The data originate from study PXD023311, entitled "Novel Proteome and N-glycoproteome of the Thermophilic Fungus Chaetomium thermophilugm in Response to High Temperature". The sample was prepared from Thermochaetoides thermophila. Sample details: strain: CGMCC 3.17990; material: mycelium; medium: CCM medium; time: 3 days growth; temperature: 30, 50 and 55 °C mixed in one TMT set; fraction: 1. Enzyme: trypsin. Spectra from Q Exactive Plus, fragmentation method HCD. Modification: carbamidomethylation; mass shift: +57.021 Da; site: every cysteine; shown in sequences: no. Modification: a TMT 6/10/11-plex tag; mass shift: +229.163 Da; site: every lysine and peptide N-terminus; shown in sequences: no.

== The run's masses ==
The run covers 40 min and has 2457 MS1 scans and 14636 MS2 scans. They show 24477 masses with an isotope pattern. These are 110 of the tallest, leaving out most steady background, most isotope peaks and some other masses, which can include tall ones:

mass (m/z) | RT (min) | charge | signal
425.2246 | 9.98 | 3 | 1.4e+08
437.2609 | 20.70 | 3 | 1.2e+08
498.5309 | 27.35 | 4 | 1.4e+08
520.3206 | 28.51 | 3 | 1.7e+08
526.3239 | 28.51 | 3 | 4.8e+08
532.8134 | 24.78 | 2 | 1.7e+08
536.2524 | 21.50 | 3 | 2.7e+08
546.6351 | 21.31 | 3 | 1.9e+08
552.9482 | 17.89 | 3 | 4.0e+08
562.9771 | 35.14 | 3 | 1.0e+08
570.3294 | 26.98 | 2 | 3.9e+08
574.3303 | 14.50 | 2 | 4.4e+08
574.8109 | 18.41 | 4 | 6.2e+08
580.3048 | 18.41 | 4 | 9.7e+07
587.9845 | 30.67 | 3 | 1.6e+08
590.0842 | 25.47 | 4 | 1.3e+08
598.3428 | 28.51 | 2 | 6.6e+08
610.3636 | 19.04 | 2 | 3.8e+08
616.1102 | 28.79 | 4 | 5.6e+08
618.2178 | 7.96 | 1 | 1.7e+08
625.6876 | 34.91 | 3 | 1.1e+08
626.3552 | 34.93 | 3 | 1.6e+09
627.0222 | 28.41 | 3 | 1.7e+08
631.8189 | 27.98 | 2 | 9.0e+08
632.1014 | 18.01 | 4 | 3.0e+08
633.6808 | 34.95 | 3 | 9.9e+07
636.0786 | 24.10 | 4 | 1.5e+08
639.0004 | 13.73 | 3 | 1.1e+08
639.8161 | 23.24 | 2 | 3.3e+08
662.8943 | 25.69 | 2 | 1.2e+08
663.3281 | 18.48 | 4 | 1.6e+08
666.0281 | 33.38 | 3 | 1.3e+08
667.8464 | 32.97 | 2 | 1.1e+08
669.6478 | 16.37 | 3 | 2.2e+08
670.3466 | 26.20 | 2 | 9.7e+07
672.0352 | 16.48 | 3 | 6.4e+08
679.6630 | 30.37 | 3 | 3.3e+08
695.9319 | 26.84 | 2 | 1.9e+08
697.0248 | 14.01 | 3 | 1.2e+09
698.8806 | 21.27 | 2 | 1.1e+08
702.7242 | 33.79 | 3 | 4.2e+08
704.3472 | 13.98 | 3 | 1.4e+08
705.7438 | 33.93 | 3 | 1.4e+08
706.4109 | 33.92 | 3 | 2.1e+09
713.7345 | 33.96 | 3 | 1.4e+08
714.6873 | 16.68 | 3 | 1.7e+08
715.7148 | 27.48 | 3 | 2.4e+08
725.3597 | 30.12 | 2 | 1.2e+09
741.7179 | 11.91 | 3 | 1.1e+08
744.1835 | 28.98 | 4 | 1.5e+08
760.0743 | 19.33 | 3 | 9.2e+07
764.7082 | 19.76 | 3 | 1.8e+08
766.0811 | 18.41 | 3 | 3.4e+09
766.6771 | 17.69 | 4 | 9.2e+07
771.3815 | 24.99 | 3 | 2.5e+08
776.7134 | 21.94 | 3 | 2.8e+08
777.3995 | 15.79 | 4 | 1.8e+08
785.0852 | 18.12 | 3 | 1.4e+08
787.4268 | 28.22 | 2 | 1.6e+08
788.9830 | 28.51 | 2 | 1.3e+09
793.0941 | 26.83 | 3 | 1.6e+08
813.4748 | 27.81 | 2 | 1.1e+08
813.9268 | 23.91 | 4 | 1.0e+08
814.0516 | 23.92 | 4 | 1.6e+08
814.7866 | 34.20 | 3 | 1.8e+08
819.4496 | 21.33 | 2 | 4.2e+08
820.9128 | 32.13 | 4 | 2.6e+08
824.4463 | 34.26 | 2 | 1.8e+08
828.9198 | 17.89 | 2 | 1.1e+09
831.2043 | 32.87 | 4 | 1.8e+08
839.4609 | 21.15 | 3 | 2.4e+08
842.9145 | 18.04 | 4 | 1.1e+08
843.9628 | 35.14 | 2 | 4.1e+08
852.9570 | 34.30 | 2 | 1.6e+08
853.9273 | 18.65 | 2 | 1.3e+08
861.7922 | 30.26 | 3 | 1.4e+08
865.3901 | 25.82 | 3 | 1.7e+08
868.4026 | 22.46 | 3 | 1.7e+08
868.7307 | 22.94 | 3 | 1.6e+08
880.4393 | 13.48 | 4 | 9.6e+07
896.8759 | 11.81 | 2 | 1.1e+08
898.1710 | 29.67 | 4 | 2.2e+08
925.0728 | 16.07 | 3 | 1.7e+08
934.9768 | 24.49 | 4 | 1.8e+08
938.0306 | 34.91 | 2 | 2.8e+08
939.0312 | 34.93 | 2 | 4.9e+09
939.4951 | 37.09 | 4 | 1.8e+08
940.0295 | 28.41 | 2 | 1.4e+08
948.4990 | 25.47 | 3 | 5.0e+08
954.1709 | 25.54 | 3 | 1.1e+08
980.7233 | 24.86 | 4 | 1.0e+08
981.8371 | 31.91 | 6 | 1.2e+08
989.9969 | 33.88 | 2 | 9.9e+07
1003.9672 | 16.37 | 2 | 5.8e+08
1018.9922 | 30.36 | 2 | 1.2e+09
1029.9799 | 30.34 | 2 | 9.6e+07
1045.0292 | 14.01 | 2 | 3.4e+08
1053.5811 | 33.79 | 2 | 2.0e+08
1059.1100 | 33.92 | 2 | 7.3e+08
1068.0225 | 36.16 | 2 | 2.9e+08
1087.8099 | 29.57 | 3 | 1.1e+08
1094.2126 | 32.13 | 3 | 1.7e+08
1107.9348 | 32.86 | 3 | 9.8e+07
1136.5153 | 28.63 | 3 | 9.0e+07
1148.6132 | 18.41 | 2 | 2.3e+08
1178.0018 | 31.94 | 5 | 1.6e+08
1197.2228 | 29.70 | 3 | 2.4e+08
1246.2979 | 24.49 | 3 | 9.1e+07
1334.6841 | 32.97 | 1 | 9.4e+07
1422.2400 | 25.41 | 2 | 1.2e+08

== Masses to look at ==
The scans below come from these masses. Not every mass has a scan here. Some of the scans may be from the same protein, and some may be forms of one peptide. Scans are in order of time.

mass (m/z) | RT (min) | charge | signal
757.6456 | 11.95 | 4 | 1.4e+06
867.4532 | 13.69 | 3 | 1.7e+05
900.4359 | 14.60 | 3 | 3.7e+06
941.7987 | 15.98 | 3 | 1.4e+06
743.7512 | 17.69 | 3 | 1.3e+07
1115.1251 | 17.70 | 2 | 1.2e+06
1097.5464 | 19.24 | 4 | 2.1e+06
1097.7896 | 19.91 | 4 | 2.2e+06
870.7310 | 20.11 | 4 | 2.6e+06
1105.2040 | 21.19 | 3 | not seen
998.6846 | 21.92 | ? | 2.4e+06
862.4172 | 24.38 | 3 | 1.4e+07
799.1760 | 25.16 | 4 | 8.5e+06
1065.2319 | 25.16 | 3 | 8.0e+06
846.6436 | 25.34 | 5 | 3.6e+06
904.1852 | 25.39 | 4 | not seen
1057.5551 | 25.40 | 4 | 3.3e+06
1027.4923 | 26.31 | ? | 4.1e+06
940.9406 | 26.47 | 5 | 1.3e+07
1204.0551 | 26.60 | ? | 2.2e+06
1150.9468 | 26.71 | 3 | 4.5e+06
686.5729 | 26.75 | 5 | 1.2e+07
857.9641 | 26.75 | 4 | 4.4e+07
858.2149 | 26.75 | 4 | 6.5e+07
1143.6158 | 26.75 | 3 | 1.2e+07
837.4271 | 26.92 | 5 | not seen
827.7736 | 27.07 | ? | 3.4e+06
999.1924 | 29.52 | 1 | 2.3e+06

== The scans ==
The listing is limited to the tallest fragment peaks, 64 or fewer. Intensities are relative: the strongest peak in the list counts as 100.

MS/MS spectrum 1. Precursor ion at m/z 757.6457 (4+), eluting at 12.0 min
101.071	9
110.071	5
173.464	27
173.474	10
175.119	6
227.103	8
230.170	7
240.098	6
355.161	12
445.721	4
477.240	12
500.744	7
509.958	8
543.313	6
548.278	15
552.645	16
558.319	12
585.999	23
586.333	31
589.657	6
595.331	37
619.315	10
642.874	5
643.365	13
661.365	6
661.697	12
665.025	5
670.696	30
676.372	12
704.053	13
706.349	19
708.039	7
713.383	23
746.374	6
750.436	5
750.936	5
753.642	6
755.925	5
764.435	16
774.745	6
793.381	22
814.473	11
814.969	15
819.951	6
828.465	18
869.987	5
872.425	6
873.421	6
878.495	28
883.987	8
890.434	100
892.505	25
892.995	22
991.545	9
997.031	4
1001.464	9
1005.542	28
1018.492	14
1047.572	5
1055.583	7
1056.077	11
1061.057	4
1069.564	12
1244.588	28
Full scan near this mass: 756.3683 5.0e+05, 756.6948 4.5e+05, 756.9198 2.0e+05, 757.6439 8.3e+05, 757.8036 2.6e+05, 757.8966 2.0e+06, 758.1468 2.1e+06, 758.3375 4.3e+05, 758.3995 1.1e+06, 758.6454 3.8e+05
Sequences that fit:
- SPSRPRPPPTPQQQPEQPSSAAGASSR: 0.90
Protein: LIM zinc-binding domain-containing protein (CTHT_0052480, G0SDP2, Chaetomium thermophilum)
Labelled peaks: 890.434: y10, 595.331: b14 3+, 670.696: b16 3+, 1244.588: y13, 1005.542: b16 2+, 713.383: b17 3+, 793.381: y9, 706.349: y8, 828.465: b13 2+, 764.435: b12 2+, 552.645: b13 3+, 548.278: y6, 1018.492: y11, 643.365: b10-NH3 2+, 355.161: internal-QPE, 477.240: y5, 1069.564: b17 2+, 619.315: y7, 1001.464: y11-NH3, 101.071: imm Q, 227.103: internal-PE, 883.987: b14-NH3 2+, 509.958: b12 3+, 230.170: cleaved tag, 500.744: y11-H2O 2+, 873.421: y10-H2O isotope, 774.745: b19 3+, 175.119: y1, 819.951: b13-NH3 2+, 872.425: y10-H2O, 755.925: b12-NH3 2+, 642.874: b10-H2O 2+, 1061.057: b17-NH3 2+, 997.031: b16-NH3 2+, 445.721: y10 2+

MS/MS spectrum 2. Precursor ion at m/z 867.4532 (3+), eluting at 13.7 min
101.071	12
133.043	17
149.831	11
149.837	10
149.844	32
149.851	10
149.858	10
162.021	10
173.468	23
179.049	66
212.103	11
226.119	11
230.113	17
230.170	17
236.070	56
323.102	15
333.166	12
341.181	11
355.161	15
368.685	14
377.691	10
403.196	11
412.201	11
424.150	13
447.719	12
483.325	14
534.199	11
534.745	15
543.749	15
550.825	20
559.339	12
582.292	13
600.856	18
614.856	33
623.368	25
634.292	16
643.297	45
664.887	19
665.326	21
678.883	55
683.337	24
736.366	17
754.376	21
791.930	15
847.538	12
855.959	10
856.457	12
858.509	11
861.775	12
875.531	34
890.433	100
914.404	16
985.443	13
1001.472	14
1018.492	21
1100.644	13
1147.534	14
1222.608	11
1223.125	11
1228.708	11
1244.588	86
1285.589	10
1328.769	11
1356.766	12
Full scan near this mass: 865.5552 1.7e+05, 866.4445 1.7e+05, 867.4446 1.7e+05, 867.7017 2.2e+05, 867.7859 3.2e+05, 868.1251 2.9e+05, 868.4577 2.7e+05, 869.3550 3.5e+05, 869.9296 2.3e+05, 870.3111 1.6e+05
Compared with scan 1, the neutral mass is about 427.22 Da lighter. Recurring here: scan 1's y10, y11 and y13. Moved by the same mass, divided by the ion's charge: scan 1's b12 2+ to 550.825 (b8 2+ here), b13 2+ to 614.856 (b9 2+ here), b16 2+ to 791.930 (b12 2+ here), b17 2+ to 855.959 (b13 2+ here).
Sequences that fit:
- PRPPPTPQQQPEQPSSAAGASSR: 0.90
Protein: LIM zinc-binding domain-containing protein (CTHT_0052480, G0SDP2, Chaetomium thermophilum)
Labelled peaks: 890.433: y10, 1244.588: y13, 678.883: b10 2+, 875.531: b6, 614.856: b9 2+, 1018.492: y11, 550.825: b8 2+, 230.170: cleaved tag, 230.113: internal-SAA, 791.930: b12 2+, 355.161: internal-QPE, 483.325: b2, 1001.472: y11-NH3, 1147.534: y12, 1100.644: b8, 101.071: imm Q, 1356.766: b10, 861.775: prec-NH3 3+, 856.457: b13 2+ isotope, 847.538: a6, 403.196: y4-NH3, 212.103: internal-SAA-H2O, 1328.769: a10, 1228.708: b9, 858.509: b6-NH3, 855.959: b13 2+

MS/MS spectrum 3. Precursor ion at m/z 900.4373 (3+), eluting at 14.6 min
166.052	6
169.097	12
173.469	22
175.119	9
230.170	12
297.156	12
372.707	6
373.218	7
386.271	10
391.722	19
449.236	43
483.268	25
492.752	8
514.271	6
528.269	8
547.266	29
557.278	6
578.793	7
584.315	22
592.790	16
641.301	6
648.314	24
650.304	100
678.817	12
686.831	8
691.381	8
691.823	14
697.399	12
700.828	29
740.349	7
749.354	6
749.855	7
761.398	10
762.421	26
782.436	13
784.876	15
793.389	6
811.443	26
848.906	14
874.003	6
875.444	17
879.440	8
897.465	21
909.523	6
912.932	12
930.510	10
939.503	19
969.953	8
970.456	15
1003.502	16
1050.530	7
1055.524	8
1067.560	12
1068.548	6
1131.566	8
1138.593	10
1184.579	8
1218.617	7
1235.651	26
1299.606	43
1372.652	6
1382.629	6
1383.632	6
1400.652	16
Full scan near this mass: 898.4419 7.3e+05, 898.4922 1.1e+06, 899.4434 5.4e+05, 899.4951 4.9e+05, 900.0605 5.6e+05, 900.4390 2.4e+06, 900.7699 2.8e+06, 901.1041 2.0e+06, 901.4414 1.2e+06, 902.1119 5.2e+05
Sequences that fit:
- RPSPDDSAEDTPAQQNITPM[Oxidation]QR: 0.99
Protein: Mediator complex subunit 15 KIX domain-containing protein (CTHT_0070460, G0SHL5, Chaetomium thermophilum)
Labelled peaks: 650.304: b10 2+, 1299.606: b10, 449.236: b6 2+, 700.828: b11 2+, 547.266: y4, 1235.651: y11-CH4SO, 811.443: y7-CH4SO, 483.268: y4-CH4SO, 648.314: y5, 584.315: y5-CH4SO, 897.465: b6, 391.722: b5 2+, 939.503: y8-CH4SO, 875.444: y7, 592.790: b9 2+, 1400.652: b11, 1003.502: y8, 784.876: b13 2+, 970.456: b16 2+ isotope, 848.906: b14 2+, 691.823: b11-H2O 2+, 782.436: b5, 297.156: internal-PAQ, 912.932: b15 2+, 1067.560: y9-CH4SO, 230.170: cleaved tag, 697.399: y6-CH4SO, 169.097: internal-PA, 386.271: b1, 1138.593: y10-CH4SO, 761.398: y6, 175.119: y1, 492.752: b7 2+, 528.269: b8 2+, 1184.579: b9, 969.953: b16 2+, 1131.566: y9, 1055.524: b8, 740.349: b12-H2O 2+, 749.855: y13-NH3 2+, 641.301: b10-H2O 2+, 1383.632: b11-NH3, 1372.652: a11, 749.354: b12 2+, 1382.629: b11-H2O, 557.278: y9-H2O 2+

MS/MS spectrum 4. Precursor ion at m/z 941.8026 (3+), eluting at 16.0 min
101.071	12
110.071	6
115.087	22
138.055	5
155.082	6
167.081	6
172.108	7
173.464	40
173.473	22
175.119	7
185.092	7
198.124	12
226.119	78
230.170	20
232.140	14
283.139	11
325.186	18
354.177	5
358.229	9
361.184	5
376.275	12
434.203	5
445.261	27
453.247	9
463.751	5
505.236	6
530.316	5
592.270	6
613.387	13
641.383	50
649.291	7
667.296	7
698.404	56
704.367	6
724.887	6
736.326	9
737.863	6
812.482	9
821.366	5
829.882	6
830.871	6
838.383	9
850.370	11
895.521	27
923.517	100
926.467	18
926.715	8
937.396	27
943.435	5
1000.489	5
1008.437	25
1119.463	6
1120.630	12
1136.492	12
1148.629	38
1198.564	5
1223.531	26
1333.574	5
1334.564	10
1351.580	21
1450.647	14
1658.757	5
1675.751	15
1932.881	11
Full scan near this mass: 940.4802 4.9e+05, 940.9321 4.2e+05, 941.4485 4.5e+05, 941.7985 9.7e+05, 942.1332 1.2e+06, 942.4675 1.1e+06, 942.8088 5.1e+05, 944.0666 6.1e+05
Sequences that fit:
- QSPVGPQPQPQVQSQASNSGSGSEGR: 0.99
Protein: C2 domain-containing protein (CTHT_0063950, G0SEJ3, Chaetomium thermophilum)
Labelled peaks: 923.517: b7, 226.119: internal-PQ, 698.404: b5, 641.383: b4, 1148.629: b9, 895.521: a7, 445.261: b2, 937.396: y10, 1223.531: y13, 1008.437: y11, 1351.580: y14, 230.170: cleaved tag, 325.186: internal-PQV, 1675.751: y17, 1450.647: y15, 232.140: y2, 613.387: a4, 101.071: imm Q, 198.124: internal-PQ-CO, 1136.492: y12, 1120.630: a9, 850.370: y9, 283.139: internal-GPQ, 1334.564: y14-NH3, 736.326: y8, 453.247: internal-QPQV, 838.383: y17 2+, 358.229: b1, 649.291: y7, 175.119: y1, 667.296: y14-H2O 2+, 185.092: internal-SP, 829.882: y17-NH3 2+, 592.270: y6, 505.236: y5, 1119.463: y12-NH3, 155.082: internal-GP, 167.081: internal-SP-H2O, 1658.757: y17-NH3, 361.184: y3, 354.177: internal-QPQ, 1333.574: y14-H2O

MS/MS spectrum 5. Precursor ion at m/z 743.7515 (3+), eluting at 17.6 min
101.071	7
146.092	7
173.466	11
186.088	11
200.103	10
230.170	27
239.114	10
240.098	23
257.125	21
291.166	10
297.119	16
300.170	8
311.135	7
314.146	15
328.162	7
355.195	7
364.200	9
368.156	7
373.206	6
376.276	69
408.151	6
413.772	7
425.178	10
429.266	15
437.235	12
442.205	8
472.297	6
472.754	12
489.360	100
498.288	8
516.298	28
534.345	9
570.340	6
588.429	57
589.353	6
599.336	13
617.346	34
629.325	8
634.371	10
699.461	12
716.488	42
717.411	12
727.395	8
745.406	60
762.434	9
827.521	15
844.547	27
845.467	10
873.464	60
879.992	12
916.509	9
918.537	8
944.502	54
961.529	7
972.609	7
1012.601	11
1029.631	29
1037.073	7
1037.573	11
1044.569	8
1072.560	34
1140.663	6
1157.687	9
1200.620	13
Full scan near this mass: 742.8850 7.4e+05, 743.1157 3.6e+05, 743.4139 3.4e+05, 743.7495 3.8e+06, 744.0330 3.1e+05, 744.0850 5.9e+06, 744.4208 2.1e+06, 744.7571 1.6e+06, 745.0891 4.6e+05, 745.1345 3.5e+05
Sequences that fit:
- AGASTQQAQQGQQQVLK: 0.99
Protein: ER membrane protein complex subunit 10 (CTHT_0013520, G0S1G5, Chaetomium thermophilum)
Labelled peaks: 489.360: y2, 376.276: y1, 873.464: b7, 745.406: b6, 588.429: y3, 944.502: b8, 716.488: y4, 1072.560: b9, 617.346: b5, 1029.631: y7, 516.298: b4, 844.547: y5, 230.170: cleaved tag, 257.125: internal-QQ, 827.521: y5-NH3, 314.146: internal-QQG, 429.266: b3, 599.336: b5-H2O, 1200.620: b10, 717.411: a6, 699.461: y4-NH3, 186.088: internal-QG, 1012.601: y7-NH3, 845.467: a7, 200.103: internal-QA, 1157.687: y8, 916.509: a8, 442.205: internal-QQGQ, 498.288: b4-H2O, 727.395: b6-H2O, 1044.569: a9, 101.071: imm Q, 972.609: y6, 328.162: internal-QQA, 589.353: a5, 1140.663: y8-NH3

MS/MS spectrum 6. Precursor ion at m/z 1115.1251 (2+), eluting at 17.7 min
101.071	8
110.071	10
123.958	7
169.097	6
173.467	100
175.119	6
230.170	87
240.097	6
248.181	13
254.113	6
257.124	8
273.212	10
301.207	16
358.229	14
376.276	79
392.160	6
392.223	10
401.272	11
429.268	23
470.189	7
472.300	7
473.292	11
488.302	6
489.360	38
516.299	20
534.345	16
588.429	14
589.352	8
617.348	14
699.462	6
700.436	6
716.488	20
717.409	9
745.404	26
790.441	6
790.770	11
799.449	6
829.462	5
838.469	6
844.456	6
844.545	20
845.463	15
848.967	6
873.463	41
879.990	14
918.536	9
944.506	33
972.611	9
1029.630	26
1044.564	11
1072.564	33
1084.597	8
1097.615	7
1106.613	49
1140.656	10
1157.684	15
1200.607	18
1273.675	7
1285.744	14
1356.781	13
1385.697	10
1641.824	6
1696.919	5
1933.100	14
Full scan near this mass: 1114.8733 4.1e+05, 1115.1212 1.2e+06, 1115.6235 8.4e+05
The same neutral mass as scan 5, at another charge and at about the same time. Shared peaks include scan 5's y1, y2, y3, y4, y5, y6, y7 and y8.
Sequences that fit:
- AGASTQQAQQGQQQVLK: 0.99
Protein: ER membrane protein complex subunit 10 (CTHT_0013520, G0S1G5, Chaetomium thermophilum)
Labelled peaks: 230.170: cleaved tag, 376.276: y1, 1106.613: prec-NH3 2+, 873.463: b7, 489.360: y2, 944.506: b8, 1072.564: b9, 745.404: b6, 1029.630: y7, 429.268: b3, 516.299: b4, 716.488: y4, 844.545: y5, 1200.607: b10, 301.207: b1, 1157.684: y8, 845.463: a7, 617.348: b5, 588.429: y3, 1285.744: y9, 358.229: b2, 1356.781: y10, 1044.564: a9, 401.272: a3, 1385.697: b12, 273.212: a1, 1140.656: y8-NH3, 717.409: a6, 972.611: y6, 101.071: imm Q, 589.352: a5, 257.124: internal-QQ, 848.967: y13-NH3 2+, 488.302: a4, 699.462: y4-NH3, 1641.824: b14, 1696.919: y13-NH3

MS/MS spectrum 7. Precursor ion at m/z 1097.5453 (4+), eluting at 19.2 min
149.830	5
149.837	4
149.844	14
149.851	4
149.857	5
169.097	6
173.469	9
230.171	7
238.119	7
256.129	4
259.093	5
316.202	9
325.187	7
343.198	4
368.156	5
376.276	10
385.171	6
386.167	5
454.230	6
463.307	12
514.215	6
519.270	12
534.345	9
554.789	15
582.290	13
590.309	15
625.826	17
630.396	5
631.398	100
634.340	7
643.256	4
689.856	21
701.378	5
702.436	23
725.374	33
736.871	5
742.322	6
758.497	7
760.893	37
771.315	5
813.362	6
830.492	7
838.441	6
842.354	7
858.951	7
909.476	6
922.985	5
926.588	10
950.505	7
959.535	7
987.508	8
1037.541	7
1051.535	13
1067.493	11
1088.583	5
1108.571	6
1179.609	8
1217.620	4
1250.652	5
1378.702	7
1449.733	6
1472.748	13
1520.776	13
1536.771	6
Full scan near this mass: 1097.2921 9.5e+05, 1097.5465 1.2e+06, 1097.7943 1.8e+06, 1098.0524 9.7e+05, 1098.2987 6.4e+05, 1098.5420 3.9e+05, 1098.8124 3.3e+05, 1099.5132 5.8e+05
Sequences that fit:
- QTQNHAQAAAQAAPVQEQPASVEEEAPSAEEEQAPASK isolated at M+1: 0.98
Protein: Putative high mobility group protein (CTHT_0060550, G0SF24, Chaetomium thermophilum)
Labelled peaks: 631.398: y4, 760.893: b13 2+, 725.374: b12 2+, 702.436: y5, 689.856: b11 2+, 625.826: b10 2+, 554.789: b8 2+, 590.309: b9 2+, 1520.776: b13, 1051.535: b18 2+, 582.290: internal-PVQEQ, 1472.748: y12, 463.307: y2, 519.270: b7 2+, 376.276: y1, 316.202: y4 2+, 534.345: y3, 1179.609: b9, 987.508: b17 2+, 830.492: y6, 858.951: b15 2+, 230.171: cleaved tag, 1037.541: b7, 959.535: y7, 1378.702: b11, 238.119: internal-PAS-H2O, 325.187: internal-PVQ, 1449.733: b12, 385.171: internal-EAPS, 838.441: b5, 514.215: internal-PSAEE, 909.476: b6, 1108.571: b8, 454.230: internal-PVQE, 169.097: internal-AP, 1250.652: b10, 736.871: y12 2+, 259.093: internal-EE, 1088.583: y8, 368.156: internal-QEQ-H2O, 701.378: b4, 922.985: b16 2+, 386.167: internal-QEQ, 643.256: internal-PSAEEE, 256.129: internal-PAS, 1217.620: y9

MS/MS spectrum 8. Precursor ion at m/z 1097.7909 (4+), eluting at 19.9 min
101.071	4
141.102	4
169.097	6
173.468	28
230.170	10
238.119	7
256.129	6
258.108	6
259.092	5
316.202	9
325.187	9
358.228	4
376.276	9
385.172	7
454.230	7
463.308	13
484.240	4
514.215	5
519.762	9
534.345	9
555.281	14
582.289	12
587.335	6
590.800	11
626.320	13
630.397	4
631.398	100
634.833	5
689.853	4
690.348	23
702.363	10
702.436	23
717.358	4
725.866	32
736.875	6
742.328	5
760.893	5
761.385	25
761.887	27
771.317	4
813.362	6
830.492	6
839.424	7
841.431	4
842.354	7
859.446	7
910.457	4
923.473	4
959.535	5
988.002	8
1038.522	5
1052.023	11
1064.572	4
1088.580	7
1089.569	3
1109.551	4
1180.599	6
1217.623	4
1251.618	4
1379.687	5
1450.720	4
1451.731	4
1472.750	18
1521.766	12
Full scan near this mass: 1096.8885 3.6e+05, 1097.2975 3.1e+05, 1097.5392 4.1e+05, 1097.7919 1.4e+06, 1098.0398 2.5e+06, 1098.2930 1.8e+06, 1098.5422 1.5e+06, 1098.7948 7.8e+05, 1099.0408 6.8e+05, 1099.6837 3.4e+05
Sequences that fit:
- QTQN[Deamidated]HAQAAAQAAPVQEQPASVEEEAPSAEEEQAPASK isolated at M+1: 0.90
Protein: Putative high mobility group protein (CTHT_0060550, G0SF24, Chaetomium thermophilum)
Labelled peaks: 631.398: y4, 725.866: b12 2+, 761.887: b13 2+ isotope, 761.385: b13 2+, 690.348: b11 2+, 702.436: y5, 1472.750: y12, 555.281: b8 2+, 463.308: y2, 626.320: b10 2+, 582.289: b9-NH3 2+, 1521.766: b13, 590.800: b9 2+, 1052.023: b18 2+, 230.170: cleaved tag, 702.363: b4, 519.762: b7 2+, 316.202: y4 2+, 376.276: y1, 534.345: y3, 325.187: internal-PVQ, 988.002: b17 2+, 1088.580: y8, 454.230: internal-PVQE, 839.424: b5, 385.172: internal-EAPS, 859.446: b15 2+, 238.119: internal-PAS-H2O, 736.875: y12 2+, 256.129: internal-PAS, 587.335: b3, 258.108: internal-QE, 830.492: y6, 1180.599: b9, 169.097: internal-AP, 959.535: y7, 514.215: internal-PSAEE, 259.092: internal-EE, 1038.522: b7, 1379.687: b11, 923.473: b16 2+, 717.358: b12-NH3 2+, 1451.731: b12 isotope, 141.102: internal-AP-CO, 1217.623: y9, 358.228: b1, 1251.618: b10, 910.457: b6, 101.071: imm Q, 1109.551: b8, 484.240: internal-PASVE, 1450.720: b12

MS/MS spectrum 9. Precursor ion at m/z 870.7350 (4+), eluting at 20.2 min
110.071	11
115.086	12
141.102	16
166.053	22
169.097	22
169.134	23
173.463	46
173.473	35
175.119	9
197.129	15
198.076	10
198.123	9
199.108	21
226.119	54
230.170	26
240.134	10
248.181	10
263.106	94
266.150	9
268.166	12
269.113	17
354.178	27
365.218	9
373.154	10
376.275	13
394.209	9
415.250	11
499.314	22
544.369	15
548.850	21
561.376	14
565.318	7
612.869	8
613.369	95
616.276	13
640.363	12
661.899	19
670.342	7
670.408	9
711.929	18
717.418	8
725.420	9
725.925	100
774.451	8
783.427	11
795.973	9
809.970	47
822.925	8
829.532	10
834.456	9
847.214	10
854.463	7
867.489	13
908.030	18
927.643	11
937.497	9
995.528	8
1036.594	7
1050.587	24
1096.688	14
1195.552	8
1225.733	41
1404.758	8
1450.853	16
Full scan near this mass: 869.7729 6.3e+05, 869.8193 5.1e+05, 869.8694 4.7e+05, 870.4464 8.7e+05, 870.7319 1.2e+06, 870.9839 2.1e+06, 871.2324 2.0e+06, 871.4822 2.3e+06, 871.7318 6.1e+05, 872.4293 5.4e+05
Sequences that fit:
- NKQPAVEPQPAPVPVAPAVHHQIPQQPM[Oxidation]: 0.90
Protein: Putative high mobility group protein (CTHT_0060550, G0SF24, Chaetomium thermophilum)
Labelled peaks: 725.925: b9 2+, 613.369: b7 2+, 263.106: y2, 226.119: internal-QP, 809.970: b11 2+, 1225.733: b7, 354.178: internal-PQQ, 230.170: cleaved tag, 169.134: internal-PV-CO, 169.097: internal-PA, 166.053: y1, 499.314: b5 2+, 548.850: b6 2+, 199.108: y2-CH4SO, 661.899: b8 2+, 908.030: b13 2+, 1450.853: b9, 141.102: internal-PA-CO, 197.129: internal-PV, 1096.688: b6, 616.276: y5, 268.166: internal-PAV, 110.071: imm H, 829.532: b3, 240.134: internal-APA, 373.154: y3-H2O, 394.209: internal-PQPA, 365.218: internal-PAPV, 198.123: internal-QP-CO, 266.150: internal-PAP, 717.418: b9-NH3 2+, 774.451: b10 2+, 670.342: internal-PAVHHQ

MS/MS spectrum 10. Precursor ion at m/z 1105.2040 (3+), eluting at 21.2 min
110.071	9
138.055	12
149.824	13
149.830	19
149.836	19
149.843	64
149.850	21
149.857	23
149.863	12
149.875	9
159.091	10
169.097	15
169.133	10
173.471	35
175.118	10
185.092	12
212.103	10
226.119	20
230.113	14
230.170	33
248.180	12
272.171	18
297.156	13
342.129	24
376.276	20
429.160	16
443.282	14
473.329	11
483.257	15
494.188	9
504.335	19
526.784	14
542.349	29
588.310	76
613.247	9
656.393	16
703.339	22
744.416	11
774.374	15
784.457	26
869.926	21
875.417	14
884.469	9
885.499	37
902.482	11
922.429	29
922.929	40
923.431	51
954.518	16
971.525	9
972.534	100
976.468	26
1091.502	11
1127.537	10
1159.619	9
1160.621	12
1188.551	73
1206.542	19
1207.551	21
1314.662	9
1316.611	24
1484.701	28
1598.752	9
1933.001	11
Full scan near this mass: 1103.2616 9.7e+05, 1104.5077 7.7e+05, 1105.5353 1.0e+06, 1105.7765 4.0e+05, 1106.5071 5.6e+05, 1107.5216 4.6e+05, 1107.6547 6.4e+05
Sequences that fit:
- NVVNQTSPEDSTTINPAGAPDTTAN[Deamidated]GTGTPR: 0.99
Protein: Uncharacterized protein (CTHT_0011510, G0S0W8, Chaetomium thermophilum)
Labelled peaks: 972.534: b7, 588.310: y6, 1188.551: y12, 885.499: b6, 230.170: cleaved tag, 542.349: b3, 1484.701: y16, 976.468: y10, 784.457: b5, 342.129: internal-PED, 1316.611: y14, 703.339: y7, 226.119: internal-PAG, 1206.542: y25-NH3 2+, 272.171: y2, 954.518: b7-H2O, 656.393: b4, 429.160: internal-SPED, 169.097: internal-PA, 774.374: y8, 443.282: b2, 875.417: y9, 230.113: internal-QT, 297.156: internal-PAGA, 185.092: internal-SP, 1091.502: y11, 212.103: internal-NP, 175.118: y1, 1598.752: y17

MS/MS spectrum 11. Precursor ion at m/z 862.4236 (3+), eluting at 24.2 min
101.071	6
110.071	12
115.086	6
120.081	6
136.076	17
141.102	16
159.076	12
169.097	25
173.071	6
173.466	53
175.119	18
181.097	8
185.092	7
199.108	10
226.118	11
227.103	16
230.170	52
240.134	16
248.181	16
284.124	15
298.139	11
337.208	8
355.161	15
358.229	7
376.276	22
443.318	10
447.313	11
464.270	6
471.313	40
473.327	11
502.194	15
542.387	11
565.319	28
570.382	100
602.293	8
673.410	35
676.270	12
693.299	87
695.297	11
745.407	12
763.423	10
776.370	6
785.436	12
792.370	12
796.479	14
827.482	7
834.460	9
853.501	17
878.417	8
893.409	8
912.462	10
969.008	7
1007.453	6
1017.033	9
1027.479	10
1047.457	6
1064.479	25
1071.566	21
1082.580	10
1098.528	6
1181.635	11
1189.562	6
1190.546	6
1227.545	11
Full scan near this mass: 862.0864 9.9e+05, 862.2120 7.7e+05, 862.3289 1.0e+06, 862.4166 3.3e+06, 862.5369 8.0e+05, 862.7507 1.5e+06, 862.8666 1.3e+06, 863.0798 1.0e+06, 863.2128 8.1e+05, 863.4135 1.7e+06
Sequences that fit: unknown

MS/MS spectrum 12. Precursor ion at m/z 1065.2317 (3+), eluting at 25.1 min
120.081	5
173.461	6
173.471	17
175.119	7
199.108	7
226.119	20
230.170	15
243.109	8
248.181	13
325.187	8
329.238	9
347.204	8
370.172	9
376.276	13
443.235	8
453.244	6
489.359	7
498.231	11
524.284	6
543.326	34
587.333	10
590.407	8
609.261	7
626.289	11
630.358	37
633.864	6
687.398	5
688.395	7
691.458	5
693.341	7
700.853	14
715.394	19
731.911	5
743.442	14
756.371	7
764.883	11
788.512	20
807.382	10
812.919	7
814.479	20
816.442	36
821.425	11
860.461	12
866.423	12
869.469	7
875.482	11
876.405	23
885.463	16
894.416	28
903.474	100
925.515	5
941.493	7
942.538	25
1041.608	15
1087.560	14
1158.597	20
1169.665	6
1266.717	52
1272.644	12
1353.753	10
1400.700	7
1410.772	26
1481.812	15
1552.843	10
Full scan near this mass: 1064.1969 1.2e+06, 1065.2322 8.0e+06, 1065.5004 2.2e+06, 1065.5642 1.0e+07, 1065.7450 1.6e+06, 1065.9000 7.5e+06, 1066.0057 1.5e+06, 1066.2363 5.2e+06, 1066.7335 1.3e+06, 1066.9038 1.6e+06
Sequences that fit:
- VSGNQTSPSANQQLAAGSPQVQALSPVATR: 0.99
Protein: Mediator complex subunit 15 KIX domain-containing protein (CTHT_0070460, G0SHL5, Chaetomium thermophilum)
Labelled peaks: 903.474: b7, 1266.717: y12, 630.358: y6, 816.442: b6, 543.326: y5, 1410.772: y14, 942.538: y9, 226.119: internal-PQ, 1158.597: b10, 814.479: y8, 715.394: b5, 885.463: b7-H2O, 1041.608: y10, 230.170: cleaved tag, 1481.812: y15, 743.442: y7, 1087.560: b9, 1272.644: b11, 498.231: internal-PSANQ, 626.289: internal-PSANQQ, 875.482: a7, 1552.843: y16, 587.333: b4, 1353.753: y13, 329.238: b1, 370.172: internal-PSAN, 325.187: internal-PQV, 347.204: y3, 243.109: internal-NQ, 175.119: y1, 1400.700: b12, 453.244: internal-PQVQ, 633.864: y12 2+, 524.284: internal-PQVQA, 1169.665: y11, 925.515: y9-NH3, 687.398: a5

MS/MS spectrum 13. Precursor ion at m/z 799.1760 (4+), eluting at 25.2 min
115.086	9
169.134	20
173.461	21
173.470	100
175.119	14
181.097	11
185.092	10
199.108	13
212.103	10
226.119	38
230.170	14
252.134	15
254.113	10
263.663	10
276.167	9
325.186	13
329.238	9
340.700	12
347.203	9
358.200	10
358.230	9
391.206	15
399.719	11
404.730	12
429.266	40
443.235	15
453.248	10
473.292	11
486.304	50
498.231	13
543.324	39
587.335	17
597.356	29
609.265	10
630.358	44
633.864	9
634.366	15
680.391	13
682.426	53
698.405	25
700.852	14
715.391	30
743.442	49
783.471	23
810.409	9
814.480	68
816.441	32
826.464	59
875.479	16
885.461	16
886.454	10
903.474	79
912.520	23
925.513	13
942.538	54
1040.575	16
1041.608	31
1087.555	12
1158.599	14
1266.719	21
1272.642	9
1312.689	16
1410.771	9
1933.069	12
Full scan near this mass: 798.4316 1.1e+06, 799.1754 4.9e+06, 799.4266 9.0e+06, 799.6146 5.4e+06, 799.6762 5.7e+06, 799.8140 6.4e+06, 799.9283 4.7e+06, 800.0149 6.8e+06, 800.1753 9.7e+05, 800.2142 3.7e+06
The same neutral mass as scan 12, in a different charge state and at about the same time. Recurring here: that scan's y6, y7, y8, y9, y10, y12, y12 2+ and y14.
Sequences that fit:
- VSGNQTSPSANQQLAAGSPQVQALSPVATR: 0.99
Protein: Mediator complex subunit 15 KIX domain-containing protein (CTHT_0070460, G0SHL5, Chaetomium thermophilum)
Labelled peaks: 903.474: b7, 814.480: y8, 942.538: y9, 743.442: y7, 630.358: y6, 543.324: y5, 226.119: internal-PQ, 816.441: b6, 1041.608: y10, 715.391: b5, 1266.719: y12, 587.335: b4, 875.479: a7, 885.461: b7-H2O, 175.119: y1, 230.170: cleaved tag, 1158.599: b10, 925.513: y9-NH3, 325.186: internal-PQV, 498.231: internal-PSANQ, 1087.555: b9, 473.292: b3, 185.092: internal-SP, 453.248: internal-PQVQ, 886.454: b7-NH3, 1272.642: b11, 347.203: y3, 276.167: y2, 633.864: y12 2+, 1410.771: y14, 329.238: b1

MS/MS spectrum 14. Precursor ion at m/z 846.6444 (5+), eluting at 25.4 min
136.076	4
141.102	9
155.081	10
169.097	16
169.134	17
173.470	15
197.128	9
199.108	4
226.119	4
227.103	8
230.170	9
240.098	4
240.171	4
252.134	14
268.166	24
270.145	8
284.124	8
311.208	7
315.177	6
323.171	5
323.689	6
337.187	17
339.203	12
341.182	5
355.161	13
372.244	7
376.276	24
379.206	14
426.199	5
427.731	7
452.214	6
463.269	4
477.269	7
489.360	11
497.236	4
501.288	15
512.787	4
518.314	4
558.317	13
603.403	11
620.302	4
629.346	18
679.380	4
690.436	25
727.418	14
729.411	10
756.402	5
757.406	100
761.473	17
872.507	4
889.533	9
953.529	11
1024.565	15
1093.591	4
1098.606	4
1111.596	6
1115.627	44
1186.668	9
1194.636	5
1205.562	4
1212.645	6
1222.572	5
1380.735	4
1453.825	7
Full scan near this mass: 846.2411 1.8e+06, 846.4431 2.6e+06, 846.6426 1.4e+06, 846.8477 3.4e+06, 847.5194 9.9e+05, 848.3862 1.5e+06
Sequences that fit:
- AAEQQPVASTPAPAPADVNSNSTPATAPGLAPEQASNLK isolated at M+2: 0.50
- AAEQQPVASTPAPAPADVN[Deamidated]SNSTPATAPGLAPEQASNLK isolated at M+1: 0.20
- AAEQQPVASTPAPAPADVNSN[Deamidated]STPATAPGLAPEQASNLK isolated at M+1: 0.20
The extra dalton could be deamidation or an isotope peak.
Protein: Putative RNA polymerase II transcription factor (CTHT_0043170, G0SAR0, Chaetomium thermophilum)
Labelled peaks under the best match: 757.406: b5, 1115.627: y8, 690.436: y4, 268.166: internal-PVA, 376.276: y1, 629.346: b4, 761.473: y5, 169.134: internal-PV-CO, 337.187: internal-PAPA, 169.097: internal-PA, 1024.565: b8, 501.288: b3, 252.134: internal-TPA-H2O, 727.418: y12 2+, 558.317: y8 2+, 355.161: internal-PEQ, 339.203: internal-APGL, 489.360: y2, 953.529: b7, 603.403: y3, 155.081: internal-PG, 729.411: a5, 197.128: internal-PV, 889.533: y6, 1186.668: y9, 141.102: internal-PA-CO, 230.170: cleaved tag, 270.145: internal-TPA, 284.124: internal-PAD, 227.103: internal-PE, 372.244: b2, 1453.825: y12, 1212.645: b10, 1111.596: b9, 452.214: internal-PAPAD, 426.199: internal-APEQ, 1194.636: b10-H2O, 341.182: internal-PATA, 1098.606: y8-NH3, 226.119: internal-QP, 872.507: y6-NH3, 497.236: internal-PADVN, 1093.591: b9-H2O, 1380.735: b12, 199.108: internal-TP

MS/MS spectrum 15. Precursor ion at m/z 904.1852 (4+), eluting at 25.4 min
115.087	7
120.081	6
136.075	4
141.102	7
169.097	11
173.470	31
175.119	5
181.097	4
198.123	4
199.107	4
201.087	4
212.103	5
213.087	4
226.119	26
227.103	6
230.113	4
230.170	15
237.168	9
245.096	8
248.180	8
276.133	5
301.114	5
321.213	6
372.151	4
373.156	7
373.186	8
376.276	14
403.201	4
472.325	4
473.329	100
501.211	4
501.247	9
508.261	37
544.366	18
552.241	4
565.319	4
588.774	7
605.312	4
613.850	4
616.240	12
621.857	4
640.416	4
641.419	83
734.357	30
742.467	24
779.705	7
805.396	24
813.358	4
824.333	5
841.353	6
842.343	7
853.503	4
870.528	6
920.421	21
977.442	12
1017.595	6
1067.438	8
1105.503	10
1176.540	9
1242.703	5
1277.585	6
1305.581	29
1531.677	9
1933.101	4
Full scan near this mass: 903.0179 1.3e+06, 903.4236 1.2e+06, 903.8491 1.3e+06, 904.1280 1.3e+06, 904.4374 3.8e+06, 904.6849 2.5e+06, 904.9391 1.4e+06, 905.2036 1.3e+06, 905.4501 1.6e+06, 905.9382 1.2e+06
Sequences that fit:
- YDPEAN[Deamidated]GQAEPEPM[Oxidation]QQDGPAPQFQTPAPK: 0.99
Protein: Zinc finger C2H2 LYAR-type domain-containing protein (CTHT_0056740, G0SCC6, Chaetomium thermophilum)
Labelled peaks: 473.329: y2, 641.419: y4, 508.261: b2, 734.357: b4, 1305.581: b10, 226.119: internal-PQ, 742.467: y5, 805.396: b5, 920.421: b6, 544.366: y3, 230.170: cleaved tag, 376.276: y1, 977.442: b7, 616.240: internal-PM[Oxidation]QQD, 169.097: internal-PA, 1105.503: b8, 501.247: internal-PQFQ, 1176.540: b9, 1531.677: b12, 237.168: y2 2+, 373.186: internal-PQF, 245.096: internal-PM[Oxidation], 373.156: internal-PM[Oxidation]Q, 141.102: internal-PA-CO, 1017.595: y7, 120.081: imm F, 870.528: y6, 227.103: internal-PE, 321.213: y4 2+, 1277.585: a10, 301.114: internal-N[Deamidated]GQ, 212.103: internal-QT-H2O, 276.133: internal-QF, 1242.703: y9, 213.087: internal-DP, 501.211: internal-PM[Oxidation]QQ, 372.151: internal-QQD, 198.123: internal-PQ-CO, 230.113: internal-QT, 199.107: internal-TP, 605.312: b3, 181.097: internal-TP-H2O, 136.075: imm Y, 621.857: y9 2+, 853.503: y6-NH3, 201.087: internal-EA

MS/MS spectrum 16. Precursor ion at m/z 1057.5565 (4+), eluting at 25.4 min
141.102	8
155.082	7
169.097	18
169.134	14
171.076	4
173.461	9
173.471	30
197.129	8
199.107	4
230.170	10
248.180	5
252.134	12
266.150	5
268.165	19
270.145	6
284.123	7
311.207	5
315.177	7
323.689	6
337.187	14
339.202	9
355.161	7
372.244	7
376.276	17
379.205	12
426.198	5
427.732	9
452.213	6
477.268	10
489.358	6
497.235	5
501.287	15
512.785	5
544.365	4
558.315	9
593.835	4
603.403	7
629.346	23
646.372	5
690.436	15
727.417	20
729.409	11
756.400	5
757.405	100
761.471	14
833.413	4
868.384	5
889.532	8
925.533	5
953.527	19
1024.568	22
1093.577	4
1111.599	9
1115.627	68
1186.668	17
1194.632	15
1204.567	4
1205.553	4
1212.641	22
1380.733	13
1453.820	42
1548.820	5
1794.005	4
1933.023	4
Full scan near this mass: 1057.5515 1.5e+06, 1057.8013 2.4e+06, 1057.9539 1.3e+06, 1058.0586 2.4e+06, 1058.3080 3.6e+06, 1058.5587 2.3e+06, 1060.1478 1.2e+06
Sequences that fit:
- AAEQQPVASTPAPAPADVNSNSTPATAPGLAPEQASNLK: 0.99
Protein: Putative RNA polymerase II transcription factor (CTHT_0043170, G0SAR0, Chaetomium thermophilum)
Labelled peaks: 757.405: b5, 1115.627: y8, 1453.820: y12, 629.346: b4, 1212.641: b10, 1024.568: b8, 727.417: y12 2+, 953.527: b7, 268.165: internal-PVA, 169.097: internal-PA, 1186.668: y9, 376.276: y1, 690.436: y4, 1194.632: b10-H2O, 501.287: b3, 337.187: internal-PAPA, 761.471: y5, 169.134: internal-PV-CO, 1380.733: b12, 252.134: internal-TPA-H2O, 729.409: a5, 230.170: cleaved tag, 558.315: y8 2+, 1111.599: b9, 339.202: internal-APGL, 889.532: y6, 141.102: internal-PA-CO, 197.129: internal-PV, 155.082: internal-PG, 284.123: internal-PAD, 355.161: internal-PEQ, 372.244: b2, 603.403: y3, 270.145: internal-TPA, 489.358: y2, 452.213: internal-PAPAD, 426.198: internal-APEQ, 1548.820: b14, 497.235: internal-PADVN, 925.533: a7, 266.150: internal-PAP, 1093.577: b9-H2O, 199.107: internal-TP, 1794.005: y16, 593.835: y9 2+

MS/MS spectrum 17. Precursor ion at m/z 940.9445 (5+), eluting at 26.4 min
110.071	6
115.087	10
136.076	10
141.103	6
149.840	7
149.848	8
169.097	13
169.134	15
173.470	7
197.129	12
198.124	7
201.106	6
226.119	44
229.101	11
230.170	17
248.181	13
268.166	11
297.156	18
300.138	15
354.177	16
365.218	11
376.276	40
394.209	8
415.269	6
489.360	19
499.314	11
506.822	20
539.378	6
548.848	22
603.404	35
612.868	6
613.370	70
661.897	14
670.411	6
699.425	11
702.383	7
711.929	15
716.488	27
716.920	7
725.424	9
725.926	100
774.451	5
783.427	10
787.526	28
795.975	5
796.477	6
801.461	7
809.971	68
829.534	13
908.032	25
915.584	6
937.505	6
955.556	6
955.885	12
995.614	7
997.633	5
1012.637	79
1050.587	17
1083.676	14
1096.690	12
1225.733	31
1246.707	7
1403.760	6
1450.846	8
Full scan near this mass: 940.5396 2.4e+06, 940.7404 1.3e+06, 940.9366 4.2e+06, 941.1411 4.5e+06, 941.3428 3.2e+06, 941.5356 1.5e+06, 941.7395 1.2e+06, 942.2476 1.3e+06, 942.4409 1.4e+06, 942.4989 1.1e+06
Sequences that fit:
- NKQPAVEPQPAPVPVAPAVHHQIPQQPMAVAPQALNLK isolated at M+2: 0.85
- something else: 0.15
Protein: Putative high mobility group protein (CTHT_0060550, G0SF24, Chaetomium thermophilum)
Labelled peaks: 725.926: b9 2+, 1012.637: y7, 613.370: b7 2+, 809.971: b11 2+, 226.119: internal-QP, 376.276: y1, 603.404: y3, 1225.733: b7, 787.526: y5, 716.488: y4, 908.032: b13 2+, 548.848: b6 2+, 506.822: y7 2+, 489.360: y2, 297.156: internal-QPA, 230.170: cleaved tag, 354.177: internal-PQQ, 169.134: internal-PV-CO, 300.138: internal-PMA, 661.897: b8 2+, 1083.676: y8, 169.097: internal-PA, 829.534: b3, 1096.690: b6, 955.885: b23 3+ isotope, 197.129: internal-PV, 499.314: b5 2+, 229.101: internal-PM, 268.166: internal-PAV, 365.218: internal-PAPV, 1450.846: b9, 394.209: internal-PQPA, 801.461: b11-NH3 2+, 198.124: internal-QP-CO, 716.920: b9-H2O 2+, 995.614: y7-NH3, 110.071: imm H, 201.106: internal-PM-CO, 415.269: b3 2+, 141.103: internal-PA-CO, 955.556: b23 3+, 915.584: y6, 774.451: b10 2+

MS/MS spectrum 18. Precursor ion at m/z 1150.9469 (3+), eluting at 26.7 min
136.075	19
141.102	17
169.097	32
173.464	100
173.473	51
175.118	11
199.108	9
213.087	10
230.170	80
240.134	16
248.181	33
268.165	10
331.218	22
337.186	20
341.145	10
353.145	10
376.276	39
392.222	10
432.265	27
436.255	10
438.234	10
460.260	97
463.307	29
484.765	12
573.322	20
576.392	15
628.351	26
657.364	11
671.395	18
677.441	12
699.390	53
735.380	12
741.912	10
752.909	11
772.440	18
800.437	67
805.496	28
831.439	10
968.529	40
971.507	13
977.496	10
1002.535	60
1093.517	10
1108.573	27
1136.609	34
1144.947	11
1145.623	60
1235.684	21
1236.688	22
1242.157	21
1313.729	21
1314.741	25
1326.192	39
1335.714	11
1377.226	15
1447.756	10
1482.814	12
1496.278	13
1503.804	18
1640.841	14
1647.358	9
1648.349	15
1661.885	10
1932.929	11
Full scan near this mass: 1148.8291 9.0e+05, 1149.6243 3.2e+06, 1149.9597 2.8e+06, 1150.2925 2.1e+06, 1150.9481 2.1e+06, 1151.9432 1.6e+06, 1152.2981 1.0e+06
Sequences that fit: unidentified

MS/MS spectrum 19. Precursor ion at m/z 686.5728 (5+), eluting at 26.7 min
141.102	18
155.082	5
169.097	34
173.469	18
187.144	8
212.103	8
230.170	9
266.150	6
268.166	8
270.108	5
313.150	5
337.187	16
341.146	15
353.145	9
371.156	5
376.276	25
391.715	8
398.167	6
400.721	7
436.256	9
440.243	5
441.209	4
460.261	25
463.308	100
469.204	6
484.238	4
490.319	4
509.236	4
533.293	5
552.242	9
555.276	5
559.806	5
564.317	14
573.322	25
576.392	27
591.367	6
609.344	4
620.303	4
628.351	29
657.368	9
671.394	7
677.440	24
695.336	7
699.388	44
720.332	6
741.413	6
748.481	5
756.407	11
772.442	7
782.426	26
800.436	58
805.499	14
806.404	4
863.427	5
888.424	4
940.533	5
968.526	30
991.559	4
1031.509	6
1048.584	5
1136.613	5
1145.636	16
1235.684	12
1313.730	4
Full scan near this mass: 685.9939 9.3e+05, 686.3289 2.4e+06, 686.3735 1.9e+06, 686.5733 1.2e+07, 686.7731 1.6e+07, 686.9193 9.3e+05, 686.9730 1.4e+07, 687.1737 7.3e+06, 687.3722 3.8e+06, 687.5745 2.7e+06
Sequences that fit:
- TEPAATPAPAVPDGTLAGTPAPAPGGEGATISK: 0.99
Protein: Probable aspartate--tRNA ligase, cytoplasmic (CTHT_0014660, G0S1S7, Chaetomium thermophilum)
Labelled peaks: 463.308: y2, 800.436: b6, 699.388: b5, 169.097: internal-PA, 968.526: b8, 628.351: b4, 576.392: y3, 782.426: b6-H2O, 376.276: y1, 573.322: y10 2+, 460.261: b2, 677.440: y4, 141.102: internal-PA-CO, 337.187: internal-PAPA, 1145.636: y10, 341.146: internal-PGGE, 564.317: y10-H2O 2+, 805.499: y6, 1235.684: b11, 657.368: y12 2+, 436.256: internal-PAPAV, 230.170: cleaved tag, 268.166: internal-PAV, 212.103: internal-PGG, 772.442: a6, 671.394: a5, 741.413: y14 2+, 398.167: internal-PGGEG, 469.204: internal-PGGEGA, 266.150: internal-PAP, 555.276: internal-PDGTLA, 371.156: internal-PDGT, 1136.613: b10, 270.108: internal-PDG, 155.082: internal-PG, 1048.584: y9, 940.533: a8, 748.481: y5, 484.238: internal-PDGTL, 991.559: y8, 509.236: internal-PAPGGE, 1313.730: y12

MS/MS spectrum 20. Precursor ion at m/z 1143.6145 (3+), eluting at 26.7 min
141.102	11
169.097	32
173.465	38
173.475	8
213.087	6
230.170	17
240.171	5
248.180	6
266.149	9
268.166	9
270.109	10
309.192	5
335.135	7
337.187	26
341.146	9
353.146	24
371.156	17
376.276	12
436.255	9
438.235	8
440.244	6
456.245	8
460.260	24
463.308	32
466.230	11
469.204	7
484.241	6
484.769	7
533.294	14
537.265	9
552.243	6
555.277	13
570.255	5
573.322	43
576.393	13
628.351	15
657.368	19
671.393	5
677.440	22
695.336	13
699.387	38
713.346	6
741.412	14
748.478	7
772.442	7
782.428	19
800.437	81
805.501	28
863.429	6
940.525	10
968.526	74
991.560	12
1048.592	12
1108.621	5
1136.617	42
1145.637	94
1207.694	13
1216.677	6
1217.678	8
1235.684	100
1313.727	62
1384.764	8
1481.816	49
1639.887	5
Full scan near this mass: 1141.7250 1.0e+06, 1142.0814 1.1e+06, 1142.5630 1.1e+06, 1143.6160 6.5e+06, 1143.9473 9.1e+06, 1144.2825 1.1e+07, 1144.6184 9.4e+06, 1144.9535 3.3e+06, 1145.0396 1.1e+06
Same neutral mass as scan 19, at another charge and at about the same time. Recurring here: scan 19's y6, y8, y9, y10, y10 2+, y12, y12 2+ and y14 2+.
Sequences that fit:
- TEPAATPAPAVPDGTLAGTPAPAPGGEGATISK: 0.99
Protein: Probable aspartate--tRNA ligase, cytoplasmic (CTHT_0014660, G0S1S7, Chaetomium thermophilum)
Labelled peaks: 1235.684: b11, 1145.637: y10, 800.437: b6, 968.526: b8, 1313.727: y12, 1481.816: y14, 573.322: y10 2+, 1136.617: b10, 699.387: b5, 169.097: internal-PA, 463.308: y2, 805.501: y6, 337.187: internal-PAPA, 460.260: b2, 677.440: y4, 657.368: y12 2+, 782.428: b6-H2O, 230.170: cleaved tag, 371.156: internal-PDGT, 628.351: b4, 741.412: y14 2+, 576.393: y3, 555.277: internal-PDGTLA, 1207.694: a11, 1048.592: y9, 991.560: y8, 376.276: y1, 141.102: internal-PA-CO, 270.109: internal-PDG, 940.525: a8, 268.166: internal-PAV, 537.265: internal-PAVPDG, 266.149: internal-PAP, 341.146: internal-PGGE, 436.255: internal-PAPAV, 1384.764: y13, 438.235: internal-PAATP, 1217.678: b11-H2O, 469.204: internal-PGGEGA, 772.442: a6, 748.478: y5, 1216.677: y11, 484.241: internal-PDGTL, 213.087: internal-PD, 671.393: a5, 1639.887: y16, 1108.621: a10

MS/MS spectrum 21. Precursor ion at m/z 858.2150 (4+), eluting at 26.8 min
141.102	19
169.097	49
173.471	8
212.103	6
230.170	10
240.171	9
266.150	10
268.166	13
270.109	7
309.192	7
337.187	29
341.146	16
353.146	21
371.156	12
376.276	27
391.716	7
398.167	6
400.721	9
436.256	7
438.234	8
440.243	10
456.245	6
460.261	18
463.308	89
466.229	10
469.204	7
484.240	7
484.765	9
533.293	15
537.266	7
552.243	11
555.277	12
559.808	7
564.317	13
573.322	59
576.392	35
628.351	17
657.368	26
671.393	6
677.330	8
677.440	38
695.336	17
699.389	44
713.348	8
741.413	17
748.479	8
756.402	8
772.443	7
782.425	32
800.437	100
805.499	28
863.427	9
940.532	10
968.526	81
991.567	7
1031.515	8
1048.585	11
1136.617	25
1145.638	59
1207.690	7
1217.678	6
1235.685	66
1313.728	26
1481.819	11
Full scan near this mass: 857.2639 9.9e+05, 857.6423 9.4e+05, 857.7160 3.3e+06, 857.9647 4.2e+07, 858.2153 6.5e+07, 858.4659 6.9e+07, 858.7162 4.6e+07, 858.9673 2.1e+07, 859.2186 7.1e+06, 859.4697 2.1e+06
Sequences that fit:
- TEPAATPAPAVPDGTLAGTPAPAPGGEGATISK isolated at M+1: 0.99
Protein: Probable aspartate--tRNA ligase, cytoplasmic (CTHT_0014660, G0S1S7, Chaetomium thermophilum)
Labelled peaks: 800.437: b6, 463.308: y2, 968.526: b8, 1235.685: b11, 573.322: y10 2+, 1145.638: y10, 169.097: internal-PA, 699.389: b5, 677.440: y4, 576.392: y3, 782.425: b6-H2O, 337.187: internal-PAPA, 805.499: y6, 376.276: y1, 1313.728: y12, 657.368: y12 2+, 1136.617: b10, 141.102: internal-PA-CO, 460.261: b2, 741.413: y14 2+, 628.351: b4, 341.146: internal-PGGE, 268.166: internal-PAV, 564.317: y10-H2O 2+, 555.277: internal-PDGTLA, 371.156: internal-PDGT, 1481.819: y14, 1048.585: y9, 940.532: a8, 266.150: internal-PAP, 230.170: cleaved tag, 748.479: y5, 438.234: internal-PAATP, 772.443: a6, 270.109: internal-PDG, 537.266: internal-PAVPDG, 436.256: internal-PAPAV, 991.567: y8, 1207.690: a11, 469.204: internal-PGGEGA, 484.240: internal-PDGTL, 212.103: internal-PGG, 1217.678: b11-H2O, 398.167: internal-PGGEG, 671.393: a5

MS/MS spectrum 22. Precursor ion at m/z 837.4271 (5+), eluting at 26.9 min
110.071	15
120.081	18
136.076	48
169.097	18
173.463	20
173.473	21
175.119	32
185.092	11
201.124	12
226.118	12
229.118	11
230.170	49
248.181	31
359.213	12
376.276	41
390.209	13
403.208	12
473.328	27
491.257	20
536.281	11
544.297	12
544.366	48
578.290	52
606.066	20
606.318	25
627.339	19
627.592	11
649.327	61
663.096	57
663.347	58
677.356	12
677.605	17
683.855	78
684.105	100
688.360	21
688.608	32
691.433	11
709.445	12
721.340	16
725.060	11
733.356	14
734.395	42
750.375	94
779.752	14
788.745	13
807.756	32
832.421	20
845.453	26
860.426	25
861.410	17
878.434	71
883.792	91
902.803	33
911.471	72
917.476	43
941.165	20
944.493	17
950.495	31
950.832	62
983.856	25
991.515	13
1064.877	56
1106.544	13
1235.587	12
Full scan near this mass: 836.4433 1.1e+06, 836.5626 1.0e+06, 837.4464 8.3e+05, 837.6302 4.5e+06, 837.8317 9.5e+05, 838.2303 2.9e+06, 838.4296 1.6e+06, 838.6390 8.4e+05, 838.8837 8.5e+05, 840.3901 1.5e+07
Sequences that fit:
- EHQQYRPPQKPESHYGIDTVVEDLQTASTSQR: 0.99
Protein: phosphoserine phosphatase (CTHT_0012220, G0S137, Chaetomium thermophilum)
Labelled peaks: 750.375: y7, 883.792: b18 3+, 878.434: y8, 950.832: b20 3+ isotope, 649.327: y6, 1064.877: b23 3+, 578.290: y5, 230.170: cleaved tag, 136.076: imm Y, 917.476: b19 3+, 734.395: b14 3+, 807.756: b16 3+, 175.119: y1, 950.495: b20 3+, 845.453: b17 3+, 860.426: y8-H2O, 606.318: b3-H2O, 688.360: b9-H2O 2+, 491.257: y4, 861.410: y8-NH3, 110.071: imm H, 991.515: y9, 1106.544: y10, 390.209: y3, 788.745: b15 3+, 201.124: internal-TV, 359.213: b1, 1235.587: y11, 226.118: internal-PQ, 536.281: b6 2+, 229.118: internal-ID

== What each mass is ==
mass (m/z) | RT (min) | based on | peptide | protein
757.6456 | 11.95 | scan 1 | SPSRPRPPPTPQQQPEQPSSAAGASSR | LIM zinc-binding domain-containing protein (G0SDP2)
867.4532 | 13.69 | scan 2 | PRPPPTPQQQPEQPSSAAGASSR | LIM zinc-binding domain-containing protein (G0SDP2)
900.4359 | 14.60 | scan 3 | RPSPDDSAEDTPAQQNITPM[Oxidation]QR | Mediator complex subunit 15 KIX domain-containing protein (G0SHL5)
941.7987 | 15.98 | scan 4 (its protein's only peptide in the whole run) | QSPVGPQPQPQVQSQASNSGSGSEGR | C2 domain-containing protein (G0SEJ3) (rests on one peptide)
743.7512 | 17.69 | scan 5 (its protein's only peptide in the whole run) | AGASTQQAQQGQQQVLK | ER membrane protein complex subunit 10 (G0S1G5) (rests on one peptide)
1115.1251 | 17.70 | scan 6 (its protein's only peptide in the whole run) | AGASTQQAQQGQQQVLK | ER membrane protein complex subunit 10 (G0S1G5) (rests on one peptide)
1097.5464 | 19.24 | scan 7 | QTQNHAQAAAQAAPVQEQPASVEEEAPSAEEEQAPASK isolated at M+1 | Putative high mobility group protein (G0SF24)
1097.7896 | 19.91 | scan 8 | QTQN[Deamidated]HAQAAAQAAPVQEQPASVEEEAPSAEEEQAPASK isolated at M+1 | Putative high mobility group protein (G0SF24)
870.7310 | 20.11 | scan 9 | NKQPAVEPQPAPVPVAPAVHHQIPQQPM[Oxidation] | Putative high mobility group protein (G0SF24)
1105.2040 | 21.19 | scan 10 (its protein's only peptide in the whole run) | NVVNQTSPEDSTTINPAGAPDTTAN[Deamidated]GTGTPR | Uncharacterized protein (G0S0W8) (rests on one peptide)
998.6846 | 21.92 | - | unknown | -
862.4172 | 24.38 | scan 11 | unknown | -
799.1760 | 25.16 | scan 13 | VSGNQTSPSANQQLAAGSPQVQALSPVATR | Mediator complex subunit 15 KIX domain-containing protein (G0SHL5)
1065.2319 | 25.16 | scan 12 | VSGNQTSPSANQQLAAGSPQVQALSPVATR | Mediator complex subunit 15 KIX domain-containing protein (G0SHL5)
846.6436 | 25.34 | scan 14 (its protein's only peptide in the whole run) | AAEQQPVASTPAPAPADVNSNSTPATAPGLAPEQASNLK isolated at M+2 (uncertain) | Putative RNA polymerase II transcription factor (G0SAR0) (rests on one peptide)
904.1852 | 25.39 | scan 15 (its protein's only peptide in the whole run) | YDPEAN[Deamidated]GQAEPEPM[Oxidation]QQDGPAPQFQTPAPK | Zinc finger C2H2 LYAR-type domain-containing protein (G0SCC6) (rests on one peptide)
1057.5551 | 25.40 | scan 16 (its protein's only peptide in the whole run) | AAEQQPVASTPAPAPADVNSNSTPATAPGLAPEQASNLK | Putative RNA polymerase II transcription factor (G0SAR0) (rests on one peptide)
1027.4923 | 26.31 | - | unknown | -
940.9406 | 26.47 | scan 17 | NKQPAVEPQPAPVPVAPAVHHQIPQQPMAVAPQALNLK isolated at M+2 | Putative high mobility group protein (G0SF24)
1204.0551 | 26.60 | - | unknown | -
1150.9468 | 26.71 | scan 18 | unknown | -
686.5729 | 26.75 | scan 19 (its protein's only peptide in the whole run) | TEPAATPAPAVPDGTLAGTPAPAPGGEGATISK | Probable aspartate--tRNA ligase, cytoplasmic (G0S1S7) (rests on one peptide)
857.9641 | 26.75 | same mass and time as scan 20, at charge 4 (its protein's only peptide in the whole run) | TEPAATPAPAVPDGTLAGTPAPAPGGEGATISK | Probable aspartate--tRNA ligase, cytoplasmic (G0S1S7) (rests on one peptide)
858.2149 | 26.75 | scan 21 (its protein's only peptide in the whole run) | TEPAATPAPAVPDGTLAGTPAPAPGGEGATISK isolated at M+1 | Probable aspartate--tRNA ligase, cytoplasmic (G0S1S7) (rests on one peptide)
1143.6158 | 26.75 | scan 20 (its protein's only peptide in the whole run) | TEPAATPAPAVPDGTLAGTPAPAPGGEGATISK | Probable aspartate--tRNA ligase, cytoplasmic (G0S1S7) (rests on one peptide)
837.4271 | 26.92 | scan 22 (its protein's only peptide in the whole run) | EHQQYRPPQKPESHYGIDTVVEDLQTASTSQR | phosphoserine phosphatase (G0S137) (rests on one peptide)
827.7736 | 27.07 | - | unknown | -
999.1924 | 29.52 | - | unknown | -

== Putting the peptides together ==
- Scans 1 and 2: 2 peptides of LIM zinc-binding domain-containing protein (CTHT_0052480, G0SDP2, Chaetomium thermophilum). These scans cover residues 561-587 of its 787 residues.
- Scans 3, 12 and 13: 2 peptides of Mediator complex subunit 15 KIX domain-containing protein (CTHT_0070460, G0SHL5, Chaetomium thermophilum). These scans cover residues 978-999 and 1249-1278 of its 1625 residues.
- Scans 7, 8, 9 and 17: 3 peptides of Putative high mobility group protein (CTHT_0060550, G0SF24, Chaetomium thermophilum). These scans cover residues 7-44 and 256-293 of its 362 residues.